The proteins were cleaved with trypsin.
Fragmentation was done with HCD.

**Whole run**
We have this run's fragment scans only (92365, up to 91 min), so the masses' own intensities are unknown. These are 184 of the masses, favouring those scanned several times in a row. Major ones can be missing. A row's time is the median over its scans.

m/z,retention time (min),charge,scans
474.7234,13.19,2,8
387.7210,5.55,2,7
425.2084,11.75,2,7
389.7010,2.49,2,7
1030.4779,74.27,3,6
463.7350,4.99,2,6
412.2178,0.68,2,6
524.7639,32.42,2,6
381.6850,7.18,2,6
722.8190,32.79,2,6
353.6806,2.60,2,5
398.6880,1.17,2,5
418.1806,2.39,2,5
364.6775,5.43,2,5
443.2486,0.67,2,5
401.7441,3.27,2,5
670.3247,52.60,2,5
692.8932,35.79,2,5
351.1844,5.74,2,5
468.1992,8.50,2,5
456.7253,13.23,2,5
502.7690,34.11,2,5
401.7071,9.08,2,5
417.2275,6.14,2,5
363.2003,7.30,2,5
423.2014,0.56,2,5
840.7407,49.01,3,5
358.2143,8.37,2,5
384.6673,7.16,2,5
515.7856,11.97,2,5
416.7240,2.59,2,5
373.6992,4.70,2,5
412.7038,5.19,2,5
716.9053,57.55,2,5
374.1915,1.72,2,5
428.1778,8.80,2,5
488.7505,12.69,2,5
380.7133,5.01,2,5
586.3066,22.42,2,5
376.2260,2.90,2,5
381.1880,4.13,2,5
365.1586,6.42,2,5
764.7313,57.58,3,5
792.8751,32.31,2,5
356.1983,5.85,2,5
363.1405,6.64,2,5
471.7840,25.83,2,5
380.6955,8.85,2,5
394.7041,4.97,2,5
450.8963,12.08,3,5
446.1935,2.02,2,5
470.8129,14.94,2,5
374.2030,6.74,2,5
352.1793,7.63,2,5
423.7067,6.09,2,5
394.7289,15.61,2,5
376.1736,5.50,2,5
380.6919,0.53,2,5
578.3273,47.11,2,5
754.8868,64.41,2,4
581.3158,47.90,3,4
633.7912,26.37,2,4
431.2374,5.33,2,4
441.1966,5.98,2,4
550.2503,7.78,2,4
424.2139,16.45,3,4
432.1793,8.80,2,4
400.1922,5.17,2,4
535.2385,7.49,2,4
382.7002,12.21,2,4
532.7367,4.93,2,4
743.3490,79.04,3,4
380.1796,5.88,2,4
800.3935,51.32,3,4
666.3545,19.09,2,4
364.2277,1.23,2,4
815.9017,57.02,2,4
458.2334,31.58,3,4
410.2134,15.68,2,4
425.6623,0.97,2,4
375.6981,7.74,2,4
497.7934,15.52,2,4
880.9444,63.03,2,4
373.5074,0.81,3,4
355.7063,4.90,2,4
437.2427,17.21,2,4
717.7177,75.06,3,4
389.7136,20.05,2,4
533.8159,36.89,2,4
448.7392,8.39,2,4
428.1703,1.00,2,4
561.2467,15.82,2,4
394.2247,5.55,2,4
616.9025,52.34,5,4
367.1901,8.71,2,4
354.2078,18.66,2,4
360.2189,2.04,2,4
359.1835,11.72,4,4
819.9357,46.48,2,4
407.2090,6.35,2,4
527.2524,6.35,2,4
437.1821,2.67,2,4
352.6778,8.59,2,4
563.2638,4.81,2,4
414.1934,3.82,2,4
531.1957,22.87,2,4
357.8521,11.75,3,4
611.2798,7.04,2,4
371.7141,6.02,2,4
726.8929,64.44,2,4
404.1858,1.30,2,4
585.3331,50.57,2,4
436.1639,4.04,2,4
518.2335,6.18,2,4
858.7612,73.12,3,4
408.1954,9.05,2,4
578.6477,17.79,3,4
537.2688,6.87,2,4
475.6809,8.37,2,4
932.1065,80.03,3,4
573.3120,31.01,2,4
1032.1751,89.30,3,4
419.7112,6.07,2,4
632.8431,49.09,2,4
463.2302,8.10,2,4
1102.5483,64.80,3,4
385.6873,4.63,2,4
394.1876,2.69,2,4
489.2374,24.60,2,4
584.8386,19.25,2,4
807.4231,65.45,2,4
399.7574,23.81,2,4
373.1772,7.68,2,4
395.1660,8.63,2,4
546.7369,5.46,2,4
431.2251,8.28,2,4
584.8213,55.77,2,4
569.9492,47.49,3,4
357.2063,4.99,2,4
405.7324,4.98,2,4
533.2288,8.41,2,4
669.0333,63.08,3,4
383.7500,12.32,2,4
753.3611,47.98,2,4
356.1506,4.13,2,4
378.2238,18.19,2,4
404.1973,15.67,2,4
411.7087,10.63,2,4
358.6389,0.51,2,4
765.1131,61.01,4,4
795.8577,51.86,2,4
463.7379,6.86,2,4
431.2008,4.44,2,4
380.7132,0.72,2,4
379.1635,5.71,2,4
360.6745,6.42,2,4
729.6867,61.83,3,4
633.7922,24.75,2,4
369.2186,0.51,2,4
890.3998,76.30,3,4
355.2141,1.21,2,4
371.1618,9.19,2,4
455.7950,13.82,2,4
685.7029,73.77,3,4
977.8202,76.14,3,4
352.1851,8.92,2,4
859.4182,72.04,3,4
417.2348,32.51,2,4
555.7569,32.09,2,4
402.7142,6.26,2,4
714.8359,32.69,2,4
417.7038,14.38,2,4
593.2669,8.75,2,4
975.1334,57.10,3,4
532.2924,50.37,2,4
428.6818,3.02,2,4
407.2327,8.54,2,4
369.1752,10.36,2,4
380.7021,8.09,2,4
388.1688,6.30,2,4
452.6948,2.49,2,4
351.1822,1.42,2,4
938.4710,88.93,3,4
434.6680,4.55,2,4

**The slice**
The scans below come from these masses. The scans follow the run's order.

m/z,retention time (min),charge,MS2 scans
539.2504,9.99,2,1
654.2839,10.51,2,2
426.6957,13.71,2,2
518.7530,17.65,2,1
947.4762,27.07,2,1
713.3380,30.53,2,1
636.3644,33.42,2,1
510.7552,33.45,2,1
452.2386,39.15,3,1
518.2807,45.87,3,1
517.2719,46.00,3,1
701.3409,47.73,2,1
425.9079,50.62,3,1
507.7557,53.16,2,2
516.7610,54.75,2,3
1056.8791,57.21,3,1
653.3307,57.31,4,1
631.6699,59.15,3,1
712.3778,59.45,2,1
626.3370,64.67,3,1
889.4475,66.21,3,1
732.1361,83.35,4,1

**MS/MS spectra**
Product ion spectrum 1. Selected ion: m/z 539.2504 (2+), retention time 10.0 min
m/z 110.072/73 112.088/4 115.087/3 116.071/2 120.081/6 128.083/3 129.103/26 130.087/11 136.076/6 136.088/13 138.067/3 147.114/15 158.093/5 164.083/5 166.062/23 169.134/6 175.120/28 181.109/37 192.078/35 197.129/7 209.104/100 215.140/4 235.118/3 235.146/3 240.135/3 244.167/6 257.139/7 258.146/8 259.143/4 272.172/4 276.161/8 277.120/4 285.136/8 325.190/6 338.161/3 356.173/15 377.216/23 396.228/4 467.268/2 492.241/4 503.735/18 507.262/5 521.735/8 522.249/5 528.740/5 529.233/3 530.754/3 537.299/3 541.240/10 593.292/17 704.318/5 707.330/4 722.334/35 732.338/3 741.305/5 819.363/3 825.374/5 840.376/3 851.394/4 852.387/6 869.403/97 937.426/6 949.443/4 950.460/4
Sequences that fit:
  AHFETDTTR: 0.99
Peak assignments: 175.120: y1, 377.216: y3, 492.241: y4, 593.292: y5, 722.334: y6, 869.403: y7, 503.735: y8^2, 209.104: b2, 356.173: b3, 158.093: y1-NH3, 259.143: y2-NH3, 704.318: y6-H2O, 851.394: y7-H2O, 338.161: b3-H2O, 181.109: a2, 257.139: internal HF-CO, 277.120: internal FE, 285.136: internal HF, 110.072: imm(H), 112.088: imm(R-NH3), 120.081: imm(F)

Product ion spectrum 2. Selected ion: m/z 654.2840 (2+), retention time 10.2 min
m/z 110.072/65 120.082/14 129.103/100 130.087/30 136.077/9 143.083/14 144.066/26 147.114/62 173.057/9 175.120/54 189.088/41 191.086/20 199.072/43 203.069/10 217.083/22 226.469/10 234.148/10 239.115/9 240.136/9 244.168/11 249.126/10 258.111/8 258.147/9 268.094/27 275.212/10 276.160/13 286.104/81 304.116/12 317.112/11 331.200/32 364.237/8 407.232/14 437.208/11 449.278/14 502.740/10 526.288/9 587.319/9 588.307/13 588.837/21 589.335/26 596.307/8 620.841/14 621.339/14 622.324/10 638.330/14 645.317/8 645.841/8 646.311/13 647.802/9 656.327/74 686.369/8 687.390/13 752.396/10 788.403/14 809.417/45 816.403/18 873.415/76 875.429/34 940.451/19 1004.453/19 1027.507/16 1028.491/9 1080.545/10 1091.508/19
Sequences that fit:
  DTSMGGYM(ox)SSKK: 0.99
Peak assignments: 147.114: y1, 275.212: y2, 449.278: y4, 596.307: y5, 816.403: y7, 873.415: y8, 437.208: y8^2, 1004.453: y9, 502.740: y9^2, 1091.508: y10, 217.083: b2, 304.116: b3, 129.103: y1-H2O, 130.087: y1-NH3, 752.396: y7-CH4SO, 809.417: y8-CH4SO, 199.072: b2-H2O, 286.104: b3-H2O, 189.088: a2, 136.077: imm(Y)

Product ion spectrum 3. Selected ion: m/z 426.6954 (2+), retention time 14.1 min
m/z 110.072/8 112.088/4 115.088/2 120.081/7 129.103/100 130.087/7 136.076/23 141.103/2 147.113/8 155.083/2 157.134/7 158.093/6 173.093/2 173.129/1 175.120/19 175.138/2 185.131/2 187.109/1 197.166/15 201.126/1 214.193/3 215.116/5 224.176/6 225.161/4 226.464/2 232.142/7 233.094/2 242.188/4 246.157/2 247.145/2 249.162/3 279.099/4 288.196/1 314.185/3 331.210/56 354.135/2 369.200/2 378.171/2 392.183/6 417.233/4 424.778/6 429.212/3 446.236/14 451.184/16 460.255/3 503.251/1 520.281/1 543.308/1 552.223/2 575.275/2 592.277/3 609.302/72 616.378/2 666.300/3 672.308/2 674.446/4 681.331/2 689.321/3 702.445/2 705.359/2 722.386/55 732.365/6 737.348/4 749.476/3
Sequences that fit: none found

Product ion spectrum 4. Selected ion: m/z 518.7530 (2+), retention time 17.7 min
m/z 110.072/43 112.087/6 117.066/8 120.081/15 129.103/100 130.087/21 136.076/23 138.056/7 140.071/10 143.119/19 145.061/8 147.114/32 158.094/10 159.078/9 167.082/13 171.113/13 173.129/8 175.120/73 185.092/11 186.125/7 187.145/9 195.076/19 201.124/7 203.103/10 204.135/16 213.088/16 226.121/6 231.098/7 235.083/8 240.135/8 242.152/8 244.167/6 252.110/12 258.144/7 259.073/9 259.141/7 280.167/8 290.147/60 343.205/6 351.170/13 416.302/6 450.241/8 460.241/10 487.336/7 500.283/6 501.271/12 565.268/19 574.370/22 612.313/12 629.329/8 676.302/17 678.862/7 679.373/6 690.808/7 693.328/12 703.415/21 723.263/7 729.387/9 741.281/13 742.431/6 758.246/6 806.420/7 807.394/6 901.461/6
Sequences that fit:
  ETLQDVM(ox)GK: 0.99
Peak assignments: 147.114: y1, 204.135: y2, 351.170: y3, 450.241: y4, 565.268: y5, 693.328: y6, 231.098: b2, 129.103: y1-H2O, 130.087: y1-NH3, 186.125: y2-H2O, 501.271: y5-CH4SO, 629.329: y6-CH4SO, 676.302: y6-NH3, 213.088: b2-H2O, 203.103: a2
Likely interfering peptide: NHTGDSEIESALKR, charge 3, m/z 519.59; its peaks: 175.120: y1, 252.110: b2, 416.302: y3, 487.336: y4, 574.370: y5, 703.415: y6, 741.281: b7

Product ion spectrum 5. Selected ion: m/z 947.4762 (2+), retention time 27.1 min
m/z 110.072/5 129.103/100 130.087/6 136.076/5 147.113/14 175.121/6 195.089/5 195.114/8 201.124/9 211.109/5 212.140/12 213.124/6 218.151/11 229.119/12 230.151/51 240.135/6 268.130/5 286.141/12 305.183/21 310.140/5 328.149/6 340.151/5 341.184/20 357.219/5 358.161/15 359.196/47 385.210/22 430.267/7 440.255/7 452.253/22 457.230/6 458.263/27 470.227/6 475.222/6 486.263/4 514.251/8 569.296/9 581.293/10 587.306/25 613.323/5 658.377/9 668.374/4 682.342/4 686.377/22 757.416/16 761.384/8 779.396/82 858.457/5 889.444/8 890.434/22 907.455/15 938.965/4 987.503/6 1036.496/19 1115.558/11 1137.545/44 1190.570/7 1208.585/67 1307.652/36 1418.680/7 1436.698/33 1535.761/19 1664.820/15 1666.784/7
Sequences that fit:
  TKEVEVATEQPTEFSAK: 0.99
Peak assignments: 147.113: y1, 218.151: y2, 305.183: y3, 452.253: y4, 581.293: y5, 682.342: y6, 779.396: y7, 907.455: y8, 1036.496: y9, 1137.545: y10, 1208.585: y11, 1307.652: y12, 1436.698: y13, 1535.761: y14, 1664.820: y15, 230.151: b2, 359.196: b3, 458.263: b4, 587.306: b5, 686.377: b6, 757.416: b7, 858.457: b8, 987.503: b9, 1115.558: b10, 129.103: y1-H2O, 130.087: y1-NH3, 201.124: y2-NH3, 761.384: y7-H2O, 889.444: y8-H2O, 890.434: y8-NH3, 1190.570: y11-H2O, 1418.680: y13-H2O, 212.140: b2-H2O, 213.124: b2-NH3, 341.184: b3-H2O, 440.255: b4-H2O, 569.296: b5-H2O, 430.267: a4, 658.377: a6, 938.965: parent-NH3^2, 211.109: internal EV-H2O, 229.119: internal EV, 310.140: internal PTE-H2O, 328.149: internal PTE, 340.151: internal EVE-H2O, 358.161: internal EVE, 457.230: internal EVEV, 475.222: internal PTEF

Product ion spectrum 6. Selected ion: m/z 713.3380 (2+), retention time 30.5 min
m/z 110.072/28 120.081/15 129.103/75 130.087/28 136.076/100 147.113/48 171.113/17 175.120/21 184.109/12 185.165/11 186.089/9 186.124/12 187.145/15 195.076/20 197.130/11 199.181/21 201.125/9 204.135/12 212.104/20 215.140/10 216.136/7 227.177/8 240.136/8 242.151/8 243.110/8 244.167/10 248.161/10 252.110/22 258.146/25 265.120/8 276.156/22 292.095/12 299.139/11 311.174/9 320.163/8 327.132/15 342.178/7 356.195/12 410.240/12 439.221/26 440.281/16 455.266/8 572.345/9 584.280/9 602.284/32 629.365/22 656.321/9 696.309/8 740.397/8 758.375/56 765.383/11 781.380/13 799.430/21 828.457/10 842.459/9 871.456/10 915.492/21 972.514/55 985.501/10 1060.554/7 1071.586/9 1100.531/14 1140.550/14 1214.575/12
Sequences that fit:
  NPNDNIGVYYEK: 0.99
Peak assignments: 147.113: y1, 276.156: y2, 439.221: y3, 602.284: y4, 758.375: y6, 871.456: y7, 985.501: y8, 1100.531: y9, 1214.575: y10, 656.321: y11^2, 212.104: b2, 129.103: y1-H2O, 130.087: y1-NH3, 258.146: y2-H2O, 584.280: y4-H2O, 195.076: b2-NH3, 184.109: a2, 320.163: internal GVY, 327.132: internal PND, 136.076: imm(Y)
Likely interfering peptide: LGANVGSAQGPTGLGK, charge 2, m/z 713.89; its peaks: 171.113: b2, 204.135: y2, 242.151: b3, 356.195: b4, 455.266: b5, 572.345: y6, 629.365: y7, 828.457: y9, 915.492: y10, 972.514: y11, 1071.586: y12

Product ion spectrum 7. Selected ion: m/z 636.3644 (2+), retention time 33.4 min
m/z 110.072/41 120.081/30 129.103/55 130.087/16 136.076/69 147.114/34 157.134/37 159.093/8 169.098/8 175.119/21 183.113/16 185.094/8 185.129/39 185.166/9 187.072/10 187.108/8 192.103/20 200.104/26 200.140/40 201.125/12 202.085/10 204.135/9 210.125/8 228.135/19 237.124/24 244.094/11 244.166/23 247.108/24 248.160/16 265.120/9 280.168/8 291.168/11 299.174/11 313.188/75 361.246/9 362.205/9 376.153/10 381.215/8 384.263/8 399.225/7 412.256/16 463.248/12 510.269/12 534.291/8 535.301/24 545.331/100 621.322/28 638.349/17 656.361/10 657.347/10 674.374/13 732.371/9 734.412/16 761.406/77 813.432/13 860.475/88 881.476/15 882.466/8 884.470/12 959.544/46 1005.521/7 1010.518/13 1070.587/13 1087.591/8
Sequences that fit:
  LAQVVSEPSLTK: 0.99
Peak assignments: 147.114: y1, 248.160: y2, 361.246: y3, 545.331: y5, 674.374: y6, 761.406: y7, 860.475: y8, 959.544: y9, 185.129: b2, 313.188: b3, 412.256: b4, 129.103: y1-H2O, 130.087: y1-NH3, 656.361: y6-H2O, 657.347: y6-NH3, 535.301: y10-H2O^2, 157.134: a2, 384.263: a4, 169.098: internal VS-H2O, 183.113: internal SL-H2O, 185.094: internal PS, 187.108: internal VS, 200.104: internal AQ, 200.140: internal QV-CO, 201.125: internal SL, 228.135: internal QV, 299.174: internal AQV, 399.225: internal PSLT

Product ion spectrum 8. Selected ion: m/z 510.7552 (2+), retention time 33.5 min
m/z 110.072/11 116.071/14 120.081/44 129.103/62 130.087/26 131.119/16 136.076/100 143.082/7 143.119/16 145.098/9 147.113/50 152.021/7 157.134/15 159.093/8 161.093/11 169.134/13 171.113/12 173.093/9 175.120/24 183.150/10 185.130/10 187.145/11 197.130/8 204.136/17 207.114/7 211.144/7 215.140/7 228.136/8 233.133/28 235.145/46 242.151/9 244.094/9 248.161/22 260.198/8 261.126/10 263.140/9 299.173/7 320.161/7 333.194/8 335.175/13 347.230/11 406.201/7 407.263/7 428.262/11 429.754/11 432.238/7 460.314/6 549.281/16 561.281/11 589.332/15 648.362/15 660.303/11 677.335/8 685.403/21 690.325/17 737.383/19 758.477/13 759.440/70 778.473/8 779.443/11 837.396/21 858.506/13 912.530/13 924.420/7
Compared with scan 4, this peptide measures about 16.00 Da lighter. Shared peaks include that scan's y1 and y2. Shifted by that mass: that scan's y3 to 335.175, y5 to 549.281, y6 to 677.335.
Sequences that fit:
  ETLQDVMGK: 0.90
Peak assignments: 147.113: y1, 204.136: y2, 335.175: y3, 549.281: y5, 677.335: y6, 129.103: y1-H2O, 130.087: y1-NH3, 660.303: y6-NH3

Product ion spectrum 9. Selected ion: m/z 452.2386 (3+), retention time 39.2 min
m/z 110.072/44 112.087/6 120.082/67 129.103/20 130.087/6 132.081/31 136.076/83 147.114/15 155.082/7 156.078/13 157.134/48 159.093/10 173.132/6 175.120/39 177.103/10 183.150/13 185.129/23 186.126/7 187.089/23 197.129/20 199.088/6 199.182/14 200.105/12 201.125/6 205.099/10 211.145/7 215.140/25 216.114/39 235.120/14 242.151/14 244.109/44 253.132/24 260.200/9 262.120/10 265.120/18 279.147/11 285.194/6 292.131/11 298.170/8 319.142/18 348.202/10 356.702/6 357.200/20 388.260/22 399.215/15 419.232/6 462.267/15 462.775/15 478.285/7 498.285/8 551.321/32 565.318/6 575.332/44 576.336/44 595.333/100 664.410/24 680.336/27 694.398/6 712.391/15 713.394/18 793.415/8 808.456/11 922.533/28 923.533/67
Sequences that fit:
  GWVGFNVPVSHR: 0.99
Peak assignments: 175.120: y1, 399.215: y3, 200.105: y3^2, 498.285: y4, 595.333: y5, 298.170: y5^2, 694.398: y6, 808.456: y7, 244.109: b2, 216.114: a2, 319.142: internal GFN, 110.072: imm(H), 112.087: imm(R-NH3), 120.082: imm(F), 159.093: imm(W)

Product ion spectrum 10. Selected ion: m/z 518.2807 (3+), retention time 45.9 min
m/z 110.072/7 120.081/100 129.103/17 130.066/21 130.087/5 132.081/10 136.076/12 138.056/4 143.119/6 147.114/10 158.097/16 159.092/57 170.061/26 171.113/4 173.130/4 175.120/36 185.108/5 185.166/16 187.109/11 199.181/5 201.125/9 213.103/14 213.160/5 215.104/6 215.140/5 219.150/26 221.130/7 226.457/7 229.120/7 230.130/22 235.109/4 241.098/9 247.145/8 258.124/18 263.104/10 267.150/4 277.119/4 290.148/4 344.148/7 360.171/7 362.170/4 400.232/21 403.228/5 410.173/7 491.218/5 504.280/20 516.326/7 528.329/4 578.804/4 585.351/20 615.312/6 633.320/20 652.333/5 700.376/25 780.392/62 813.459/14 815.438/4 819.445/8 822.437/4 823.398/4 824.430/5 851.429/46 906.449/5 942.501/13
Sequences that fit:
  VFFDVEIDGKPAGR as its M+3 isotope: 0.90
Peak assignments: 175.120: y1, 400.232: y4, 528.329: y5, 585.351: y6, 700.376: y7, 813.459: y8, 942.501: y9, 578.804: y11^2, 652.333: y12^2, 247.145: b2, 615.312: b11-H2O^2, 219.150: a2, 344.148: internal DVE, 362.170: internal FDV, 410.173: internal FFD, 491.218: internal FDVE, 120.081: imm(F)

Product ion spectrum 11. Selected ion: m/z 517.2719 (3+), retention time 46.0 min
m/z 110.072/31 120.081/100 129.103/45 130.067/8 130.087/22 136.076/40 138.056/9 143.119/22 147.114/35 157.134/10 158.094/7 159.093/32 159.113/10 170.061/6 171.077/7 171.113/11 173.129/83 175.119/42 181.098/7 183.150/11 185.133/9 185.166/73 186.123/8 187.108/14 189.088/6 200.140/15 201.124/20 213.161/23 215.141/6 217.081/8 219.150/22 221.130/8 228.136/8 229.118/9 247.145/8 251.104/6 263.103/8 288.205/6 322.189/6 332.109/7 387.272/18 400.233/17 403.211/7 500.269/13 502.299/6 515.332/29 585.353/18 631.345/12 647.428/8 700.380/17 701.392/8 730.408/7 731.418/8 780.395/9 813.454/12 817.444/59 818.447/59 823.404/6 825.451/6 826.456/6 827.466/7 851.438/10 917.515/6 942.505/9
Sequences that fit:
  VFFDVEIDGKPAGR: 0.99
Peak assignments: 175.119: y1, 400.233: y4, 585.353: y6, 700.380: y7, 813.454: y8, 942.505: y9, 247.145: b2, 158.094: y1-NH3, 219.150: a2, 120.081: imm(F)

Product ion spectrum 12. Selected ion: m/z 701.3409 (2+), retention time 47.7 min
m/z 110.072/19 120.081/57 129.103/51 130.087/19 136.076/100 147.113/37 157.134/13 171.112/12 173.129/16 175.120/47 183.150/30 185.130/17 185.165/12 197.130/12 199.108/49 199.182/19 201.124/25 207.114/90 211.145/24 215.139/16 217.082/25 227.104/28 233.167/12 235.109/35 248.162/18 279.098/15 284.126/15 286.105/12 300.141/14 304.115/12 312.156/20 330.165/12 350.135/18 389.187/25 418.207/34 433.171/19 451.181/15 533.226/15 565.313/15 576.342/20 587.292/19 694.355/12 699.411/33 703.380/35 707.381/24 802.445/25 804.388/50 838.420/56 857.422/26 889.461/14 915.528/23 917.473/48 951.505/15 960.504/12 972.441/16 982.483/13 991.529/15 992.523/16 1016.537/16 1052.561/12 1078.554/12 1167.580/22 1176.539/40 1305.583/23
Sequences that fit:
  AYDTIMMSQLTK: 0.99
Peak assignments: 147.113: y1, 248.162: y2, 576.342: y5, 707.381: y6, 838.420: y7, 951.505: y8, 1052.561: y9, 1167.580: y10, 235.109: b2, 350.135: b3, 451.181: b4, 129.103: y1-H2O, 130.087: y1-NH3, 433.171: b4-H2O, 207.114: a2, 312.156: internal DTI-H2O, 330.165: internal DTI, 136.076: imm(Y)

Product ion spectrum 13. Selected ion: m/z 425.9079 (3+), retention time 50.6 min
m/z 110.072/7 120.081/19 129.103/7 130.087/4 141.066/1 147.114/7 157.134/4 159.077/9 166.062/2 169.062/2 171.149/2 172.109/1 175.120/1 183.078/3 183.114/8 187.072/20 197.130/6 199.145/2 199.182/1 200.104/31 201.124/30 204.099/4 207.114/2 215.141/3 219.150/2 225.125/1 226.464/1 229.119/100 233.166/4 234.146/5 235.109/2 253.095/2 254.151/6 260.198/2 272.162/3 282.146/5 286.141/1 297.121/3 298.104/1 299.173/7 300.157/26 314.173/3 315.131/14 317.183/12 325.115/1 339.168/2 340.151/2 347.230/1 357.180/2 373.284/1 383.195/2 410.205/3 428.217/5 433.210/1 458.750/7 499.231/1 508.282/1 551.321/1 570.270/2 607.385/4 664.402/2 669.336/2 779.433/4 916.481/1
Sequences that fit:
  LFVHDLGFLSK: 0.99
Peak assignments: 147.114: y1, 234.146: y2, 347.230: y3, 551.321: y5, 664.402: y6, 779.433: y7, 458.750: y8^2, 508.282: y9^2, 129.103: y1-H2O, 130.087: y1-NH3, 233.166: a2, 110.072: imm(H), 120.081: imm(F)

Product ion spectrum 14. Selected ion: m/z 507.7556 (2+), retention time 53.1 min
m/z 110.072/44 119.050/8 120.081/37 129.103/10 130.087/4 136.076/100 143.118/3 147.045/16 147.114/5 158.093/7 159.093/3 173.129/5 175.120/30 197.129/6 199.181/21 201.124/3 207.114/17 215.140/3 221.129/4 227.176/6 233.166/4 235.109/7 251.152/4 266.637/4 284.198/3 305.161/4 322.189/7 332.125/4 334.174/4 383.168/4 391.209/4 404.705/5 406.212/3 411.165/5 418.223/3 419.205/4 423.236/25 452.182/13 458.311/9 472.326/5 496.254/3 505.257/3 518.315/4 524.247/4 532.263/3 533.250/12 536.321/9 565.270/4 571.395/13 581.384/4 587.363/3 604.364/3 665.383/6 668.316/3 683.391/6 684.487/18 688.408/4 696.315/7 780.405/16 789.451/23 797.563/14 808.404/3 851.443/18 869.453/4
Sequences that fit:
  YAD(-h2o)FLTFR: 0.90
Peak assignments: 175.120: y1, 322.189: y2, 423.236: y3, 536.321: y4, 683.391: y5, 780.405: y6, 851.443: y7, 235.109: b2, 332.125: b3, 158.093: y1-NH3, 305.161: y2-NH3, 406.212: y3-NH3, 518.315: y4-H2O, 665.383: y5-H2O, 207.114: a2, 197.129: internal LT-H2O, 215.140: internal LT, 120.081: imm(F), 136.076: imm(Y)

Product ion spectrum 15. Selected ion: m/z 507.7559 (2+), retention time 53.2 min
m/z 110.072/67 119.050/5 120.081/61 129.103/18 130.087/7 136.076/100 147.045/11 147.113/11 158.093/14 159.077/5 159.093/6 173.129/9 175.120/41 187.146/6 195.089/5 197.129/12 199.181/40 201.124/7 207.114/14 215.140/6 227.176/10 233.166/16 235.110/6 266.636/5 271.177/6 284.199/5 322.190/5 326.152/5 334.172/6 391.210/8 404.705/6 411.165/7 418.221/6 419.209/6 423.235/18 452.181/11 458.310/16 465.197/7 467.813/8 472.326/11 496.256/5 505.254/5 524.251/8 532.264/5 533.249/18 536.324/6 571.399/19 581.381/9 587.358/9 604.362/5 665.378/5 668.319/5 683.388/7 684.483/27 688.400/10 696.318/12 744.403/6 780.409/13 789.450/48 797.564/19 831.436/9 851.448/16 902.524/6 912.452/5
The same precursor as scan 14 and at about the same time. Shared peaks include scan 14's b2, y1, y2, y3, y4, y5, y6 and y7.
Sequences that fit:
  YAD(-h2o)FLTFR: 0.90
Peak assignments: 175.120: y1, 322.190: y2, 423.235: y3, 536.324: y4, 683.388: y5, 780.409: y6, 851.448: y7, 235.110: b2, 158.093: y1-NH3, 665.378: y5-H2O, 207.114: a2, 120.081: imm(F), 136.076: imm(Y)

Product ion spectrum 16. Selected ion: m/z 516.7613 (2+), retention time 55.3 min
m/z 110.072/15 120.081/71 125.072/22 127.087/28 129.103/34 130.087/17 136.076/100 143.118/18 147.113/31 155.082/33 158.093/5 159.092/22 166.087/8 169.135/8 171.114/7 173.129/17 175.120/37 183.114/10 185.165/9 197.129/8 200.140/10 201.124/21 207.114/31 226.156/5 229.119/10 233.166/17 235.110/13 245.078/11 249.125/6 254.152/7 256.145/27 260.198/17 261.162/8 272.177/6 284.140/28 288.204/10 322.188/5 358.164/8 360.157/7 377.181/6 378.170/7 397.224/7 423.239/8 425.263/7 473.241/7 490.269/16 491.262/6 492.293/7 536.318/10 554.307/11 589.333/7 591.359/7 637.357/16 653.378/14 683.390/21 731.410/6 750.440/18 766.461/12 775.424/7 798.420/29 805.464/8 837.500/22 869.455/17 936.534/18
Relative to scan 15, this peptide measures about 18.01 Da heavier. Recurring here: scan 15's b2, y1, y2, y3, y4 and y5. Shifted by that mass: that scan's y6 to 798.420, y7 to 869.455.
Sequences that fit:
  YADFLTFR: 0.99
Peak assignments: 175.120: y1, 322.188: y2, 423.239: y3, 536.318: y4, 683.390: y5, 798.420: y6, 869.455: y7, 235.110: b2, 158.093: y1-NH3, 207.114: a2, 120.081: imm(F), 136.076: imm(Y)
Likely interfering peptide: GPVIDEVALVEHLR, charge 3, m/z 516.29; its peaks: 155.082: b2, 254.152: b3, 288.204: y2, 425.263: y3, 554.307: y4, 653.378: y5, 766.461: y6, 837.500: y7

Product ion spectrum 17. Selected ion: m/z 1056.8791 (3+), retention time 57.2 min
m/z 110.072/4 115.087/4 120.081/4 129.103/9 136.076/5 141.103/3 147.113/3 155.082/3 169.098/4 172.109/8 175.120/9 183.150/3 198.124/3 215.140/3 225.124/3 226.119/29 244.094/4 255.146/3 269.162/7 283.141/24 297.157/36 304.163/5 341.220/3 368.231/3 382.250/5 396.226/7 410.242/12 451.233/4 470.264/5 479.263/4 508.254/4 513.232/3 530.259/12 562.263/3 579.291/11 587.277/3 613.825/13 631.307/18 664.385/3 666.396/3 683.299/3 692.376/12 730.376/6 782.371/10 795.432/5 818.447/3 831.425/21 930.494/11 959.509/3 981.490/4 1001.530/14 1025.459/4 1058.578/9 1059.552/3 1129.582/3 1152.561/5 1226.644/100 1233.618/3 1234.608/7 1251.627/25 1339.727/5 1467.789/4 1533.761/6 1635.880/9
Sequences that fit:
  LINEPVEGEGNVPGQPAGAIPQAVTVTPEER: 0.99
Peak assignments: 175.120: y1, 304.163: y2, 530.259: y4, 631.307: y5, 730.376: y6, 831.425: y7, 930.494: y8, 1001.530: y9, 1129.582: y10, 1226.644: y11, 613.825: y11^2, 1339.727: y12, 1467.789: y14, 1635.880: y16, 818.447: y16^2, 959.509: y19^2, 341.220: b3, 470.264: b4, 795.432: b7, 981.490: b9, 1152.561: b11, 1251.627: b12, 1533.761: b15, 513.232: y4-NH3, 1233.618: b12-H2O, 1234.608: b12-NH3, 141.103: internal PA-CO, 155.082: internal PG, 169.098: internal PA, 198.124: internal QP-CO, 226.119: internal QP, 244.094: internal NE, 283.141: internal PGQ, 297.157: internal QPA, 396.226: internal PQAV, 410.242: internal AIPQ, 451.233: internal PGQPA, 508.254: internal PGQPAG

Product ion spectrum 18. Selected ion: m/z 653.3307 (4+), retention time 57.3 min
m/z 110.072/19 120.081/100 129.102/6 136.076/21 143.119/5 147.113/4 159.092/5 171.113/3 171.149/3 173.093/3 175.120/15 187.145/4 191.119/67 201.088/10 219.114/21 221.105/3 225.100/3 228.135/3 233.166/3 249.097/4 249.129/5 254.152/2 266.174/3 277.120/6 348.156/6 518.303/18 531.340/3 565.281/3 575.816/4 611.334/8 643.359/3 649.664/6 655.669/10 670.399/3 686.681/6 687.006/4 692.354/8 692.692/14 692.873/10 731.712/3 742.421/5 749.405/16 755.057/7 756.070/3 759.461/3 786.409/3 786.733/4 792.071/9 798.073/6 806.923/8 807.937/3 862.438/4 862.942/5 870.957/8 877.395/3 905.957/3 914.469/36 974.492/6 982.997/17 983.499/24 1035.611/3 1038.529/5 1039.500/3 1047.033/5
Sequences that fit:
  AFEAVQHSQDLYADYIVESLRR: 0.99
Peak assignments: 175.120: y1, 531.340: y4, 266.174: y4^2, 759.461: y6, 1035.611: y8, 518.303: y8^2, 575.816: y9^2, 611.334: y10^2, 692.873: y11^2, 749.405: y12^2, 806.923: y13^2, 870.957: y14^2, 914.469: y15^2, 982.997: y16^2, 655.669: y16^3, 1047.033: y17^2, 755.057: y19^3, 798.073: y20^3, 219.114: b2, 348.156: b3, 643.359: y5-NH3, 742.421: y6-NH3, 862.438: y14-NH3^2, 905.957: y15-NH3^2, 974.492: y16-NH3^2, 1038.529: y17-NH3^2, 191.119: a2, 143.119: internal AV-CO, 171.113: internal AV, 173.093: internal EA-CO, 201.088: internal EA, 225.100: internal HS, 228.135: internal VQ, 277.120: internal FE, 110.072: imm(H), 120.081: imm(F), 136.076: imm(Y), 862.942: y14-NH3^2 13C, 983.499: y16^2 13C

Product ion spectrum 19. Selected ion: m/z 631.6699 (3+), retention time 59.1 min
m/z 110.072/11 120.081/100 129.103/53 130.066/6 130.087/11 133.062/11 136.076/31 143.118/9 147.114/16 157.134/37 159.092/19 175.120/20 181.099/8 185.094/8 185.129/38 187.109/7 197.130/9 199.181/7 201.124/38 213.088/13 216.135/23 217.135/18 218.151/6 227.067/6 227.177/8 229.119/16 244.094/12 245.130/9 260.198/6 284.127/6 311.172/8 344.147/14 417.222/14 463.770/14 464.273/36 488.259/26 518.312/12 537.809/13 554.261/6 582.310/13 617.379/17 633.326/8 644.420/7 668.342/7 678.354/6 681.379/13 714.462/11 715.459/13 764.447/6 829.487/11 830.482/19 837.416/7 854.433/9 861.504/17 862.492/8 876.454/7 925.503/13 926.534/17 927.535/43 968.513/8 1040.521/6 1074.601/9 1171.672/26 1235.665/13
Sequences that fit:
  VEDVSKPVNPFVFLM(ox)R: 0.90
Peak assignments: 175.120: y1, 582.310: y4, 681.379: y5, 925.503: y7, 1235.665: y10, 229.119: b2, 344.147: b3, 968.513: b9, 518.312: y4-CH4SO, 617.379: y5-CH4SO, 764.447: y6-CH4SO, 861.504: y7-CH4SO, 1171.672: y10-CH4SO, 201.124: a2, 311.172: internal PVN, 120.081: imm(F)

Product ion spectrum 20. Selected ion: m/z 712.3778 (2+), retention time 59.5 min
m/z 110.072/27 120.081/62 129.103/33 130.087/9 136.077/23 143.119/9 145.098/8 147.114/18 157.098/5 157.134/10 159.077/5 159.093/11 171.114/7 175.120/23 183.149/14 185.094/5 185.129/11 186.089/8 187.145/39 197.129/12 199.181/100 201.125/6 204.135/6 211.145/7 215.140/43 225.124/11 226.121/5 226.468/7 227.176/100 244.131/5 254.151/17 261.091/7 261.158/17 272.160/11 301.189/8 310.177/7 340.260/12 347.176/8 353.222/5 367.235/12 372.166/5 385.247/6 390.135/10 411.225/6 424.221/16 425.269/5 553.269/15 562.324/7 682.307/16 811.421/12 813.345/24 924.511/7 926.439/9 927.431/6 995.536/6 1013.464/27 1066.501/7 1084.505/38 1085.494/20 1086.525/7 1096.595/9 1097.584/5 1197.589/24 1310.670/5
Sequences that fit:
  ILIASIMEEYNK: 0.99
Peak assignments: 147.114: y1, 261.158: y2, 424.221: y3, 553.269: y4, 682.307: y5, 813.345: y6, 926.439: y7, 1013.464: y8, 1084.505: y9, 1197.589: y10, 1310.670: y11, 227.176: b2, 340.260: b3, 129.103: y1-H2O, 130.087: y1-NH3, 244.131: y2-NH3, 1066.501: y9-H2O, 199.181: a2, 157.134: internal IA-CO, 159.077: internal AS, 185.129: internal IA, 201.125: internal SI, 254.151: internal IAS-H2O, 261.091: internal ME, 272.160: internal IAS, 385.247: internal LIAS, 390.135: internal MEE, 136.077: imm(Y)

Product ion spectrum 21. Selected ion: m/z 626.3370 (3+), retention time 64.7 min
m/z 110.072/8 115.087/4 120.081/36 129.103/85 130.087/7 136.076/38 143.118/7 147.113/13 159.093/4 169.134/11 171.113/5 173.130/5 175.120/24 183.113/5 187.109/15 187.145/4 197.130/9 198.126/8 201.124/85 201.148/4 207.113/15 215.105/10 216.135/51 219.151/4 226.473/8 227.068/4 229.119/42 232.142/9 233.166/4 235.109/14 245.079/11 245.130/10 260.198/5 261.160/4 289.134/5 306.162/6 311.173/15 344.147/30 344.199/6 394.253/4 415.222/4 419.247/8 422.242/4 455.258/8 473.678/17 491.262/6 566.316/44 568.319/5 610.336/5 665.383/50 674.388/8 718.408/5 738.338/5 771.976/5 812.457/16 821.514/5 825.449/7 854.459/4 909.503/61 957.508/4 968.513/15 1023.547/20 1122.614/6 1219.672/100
Compared with scan 19, this peptide measures about 16.00 Da lighter. The peaks in common include scan 19's b2, b3, b9 and y1. Moved by the same mass: that scan's y4 to 566.316, y5 to 665.383, y7 to 909.503, y10 to 1219.672.
Sequences that fit:
  VEDVSKPVNPFVFLMR: 0.99
Peak assignments: 175.120: y1, 306.162: y2, 419.247: y3, 566.316: y4, 665.383: y5, 812.457: y6, 909.503: y7, 455.258: y7^2, 1023.547: y8, 1122.614: y9, 1219.672: y10, 610.336: y10^2, 674.388: y11^2, 229.119: b2, 344.147: b3, 854.459: b8, 968.513: b9, 289.134: y2-NH3, 201.124: a2, 169.134: internal PV-CO, 187.109: internal VS, 197.130: internal PV, 198.126: internal SK-H2O, 215.105: internal DV, 216.135: internal SK, 227.068: internal ED-H2O, 233.166: internal FL-CO, 245.079: internal ED, 245.130: internal PF, 261.160: internal FL, 311.173: internal PVN, 344.199: internal PFV, 120.081: imm(F)

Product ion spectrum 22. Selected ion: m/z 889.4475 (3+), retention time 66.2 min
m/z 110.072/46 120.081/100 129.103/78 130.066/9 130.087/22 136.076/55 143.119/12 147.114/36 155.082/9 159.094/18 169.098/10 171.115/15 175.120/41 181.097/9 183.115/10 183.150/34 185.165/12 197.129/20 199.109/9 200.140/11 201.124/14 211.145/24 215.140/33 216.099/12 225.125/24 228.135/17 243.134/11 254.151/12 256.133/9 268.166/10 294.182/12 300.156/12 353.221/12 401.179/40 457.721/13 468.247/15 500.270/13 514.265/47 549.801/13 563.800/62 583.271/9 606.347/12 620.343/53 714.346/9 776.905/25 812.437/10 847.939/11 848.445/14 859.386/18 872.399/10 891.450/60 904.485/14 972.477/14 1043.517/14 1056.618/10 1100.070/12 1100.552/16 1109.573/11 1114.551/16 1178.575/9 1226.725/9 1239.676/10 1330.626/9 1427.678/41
Sequences that fit:
  ERRDEDLLVLPTDAALFEDSSFK: 0.99
Peak assignments: 147.114: y1, 294.182: y2, 468.247: y4, 583.271: y5, 859.386: y7, 972.477: y8, 1043.517: y9, 1114.551: y10, 1330.626: y12, 1427.678: y13, 714.346: y13^2, 401.179: b6^2, 457.721: b7^2, 514.265: b8^2, 563.800: b9^2, 1239.676: b10, 620.343: b10^2, 776.905: b13^2, 812.437: b14^2, 847.939: b15^2, 904.485: b16^2, 1100.070: b19^2, 129.103: y1-H2O, 130.087: y1-NH3, 1109.573: b9-NH3, 1178.575: b21-NH3^2, 171.115: internal PT-CO, 181.097: internal PT-H2O, 183.150: internal LP-CO, 199.109: internal PT, 211.145: internal LP, 120.081: imm(F), 848.445: b15^2 13C

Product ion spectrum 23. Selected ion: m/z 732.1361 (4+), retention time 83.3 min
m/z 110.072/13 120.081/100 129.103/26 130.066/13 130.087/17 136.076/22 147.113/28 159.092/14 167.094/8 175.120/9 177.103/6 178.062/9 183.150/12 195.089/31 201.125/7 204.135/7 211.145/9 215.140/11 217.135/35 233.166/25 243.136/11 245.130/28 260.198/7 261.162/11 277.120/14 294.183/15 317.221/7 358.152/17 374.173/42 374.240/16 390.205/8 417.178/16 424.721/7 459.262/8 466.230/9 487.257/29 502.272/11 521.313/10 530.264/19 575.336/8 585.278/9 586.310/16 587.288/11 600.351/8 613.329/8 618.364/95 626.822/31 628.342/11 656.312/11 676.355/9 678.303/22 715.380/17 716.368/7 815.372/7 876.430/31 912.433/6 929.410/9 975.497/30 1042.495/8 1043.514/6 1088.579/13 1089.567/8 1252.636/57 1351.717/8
Sequences that fit:
  FGLKDEWVLPFEIVPIINHPDFGDK: 0.90
Peak assignments: 147.113: y1, 466.230: y4, 678.303: y6, 815.372: y7, 929.410: y8, 1042.495: y9, 1252.636: y11, 626.822: y11^2, 1351.717: y12, 676.355: y12^2, 613.329: y16^3, 876.430: b7, 975.497: b8, 1088.579: b9, 129.103: y1-H2O, 130.087: y1-NH3, 177.103: a2, 374.173: internal PFE, 390.205: internal FEI, 417.178: internal PDFG, 487.257: internal LPFE, 575.336: internal PIINH, 110.072: imm(H), 120.081: imm(F), 159.092: imm(W)

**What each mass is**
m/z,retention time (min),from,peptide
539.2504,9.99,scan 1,AHFETDTTR
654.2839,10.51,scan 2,DTSMGGYM(ox)SSKK
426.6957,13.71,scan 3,unassigned
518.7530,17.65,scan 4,ETLQDVM(ox)GK
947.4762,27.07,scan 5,TKEVEVATEQPTEFSAK
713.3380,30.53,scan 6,NPNDNIGVYYEK
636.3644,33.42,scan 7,LAQVVSEPSLTK
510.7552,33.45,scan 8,ETLQDVMGK
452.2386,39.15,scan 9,GWVGFNVPVSHR
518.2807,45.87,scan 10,VFFDVEIDGKPAGR as its M+3 isotope
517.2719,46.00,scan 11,VFFDVEIDGKPAGR
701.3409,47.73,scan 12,AYDTIMMSQLTK
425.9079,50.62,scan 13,LFVHDLGFLSK
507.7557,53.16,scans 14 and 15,YAD(-h2o)FLTFR
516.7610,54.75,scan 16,YADFLTFR
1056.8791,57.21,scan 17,LINEPVEGEGNVPGQPAGAIPQAVTVTPEER
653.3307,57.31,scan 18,AFEAVQHSQDLYADYIVESLRR
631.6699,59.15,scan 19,VEDVSKPVNPFVFLM(ox)R
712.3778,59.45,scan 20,ILIASIMEEYNK
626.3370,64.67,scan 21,VEDVSKPVNPFVFLMR
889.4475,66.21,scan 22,ERRDEDLLVLPTDAALFEDSSFK
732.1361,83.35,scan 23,FGLKDEWVLPFEIVPIINHPDFGDK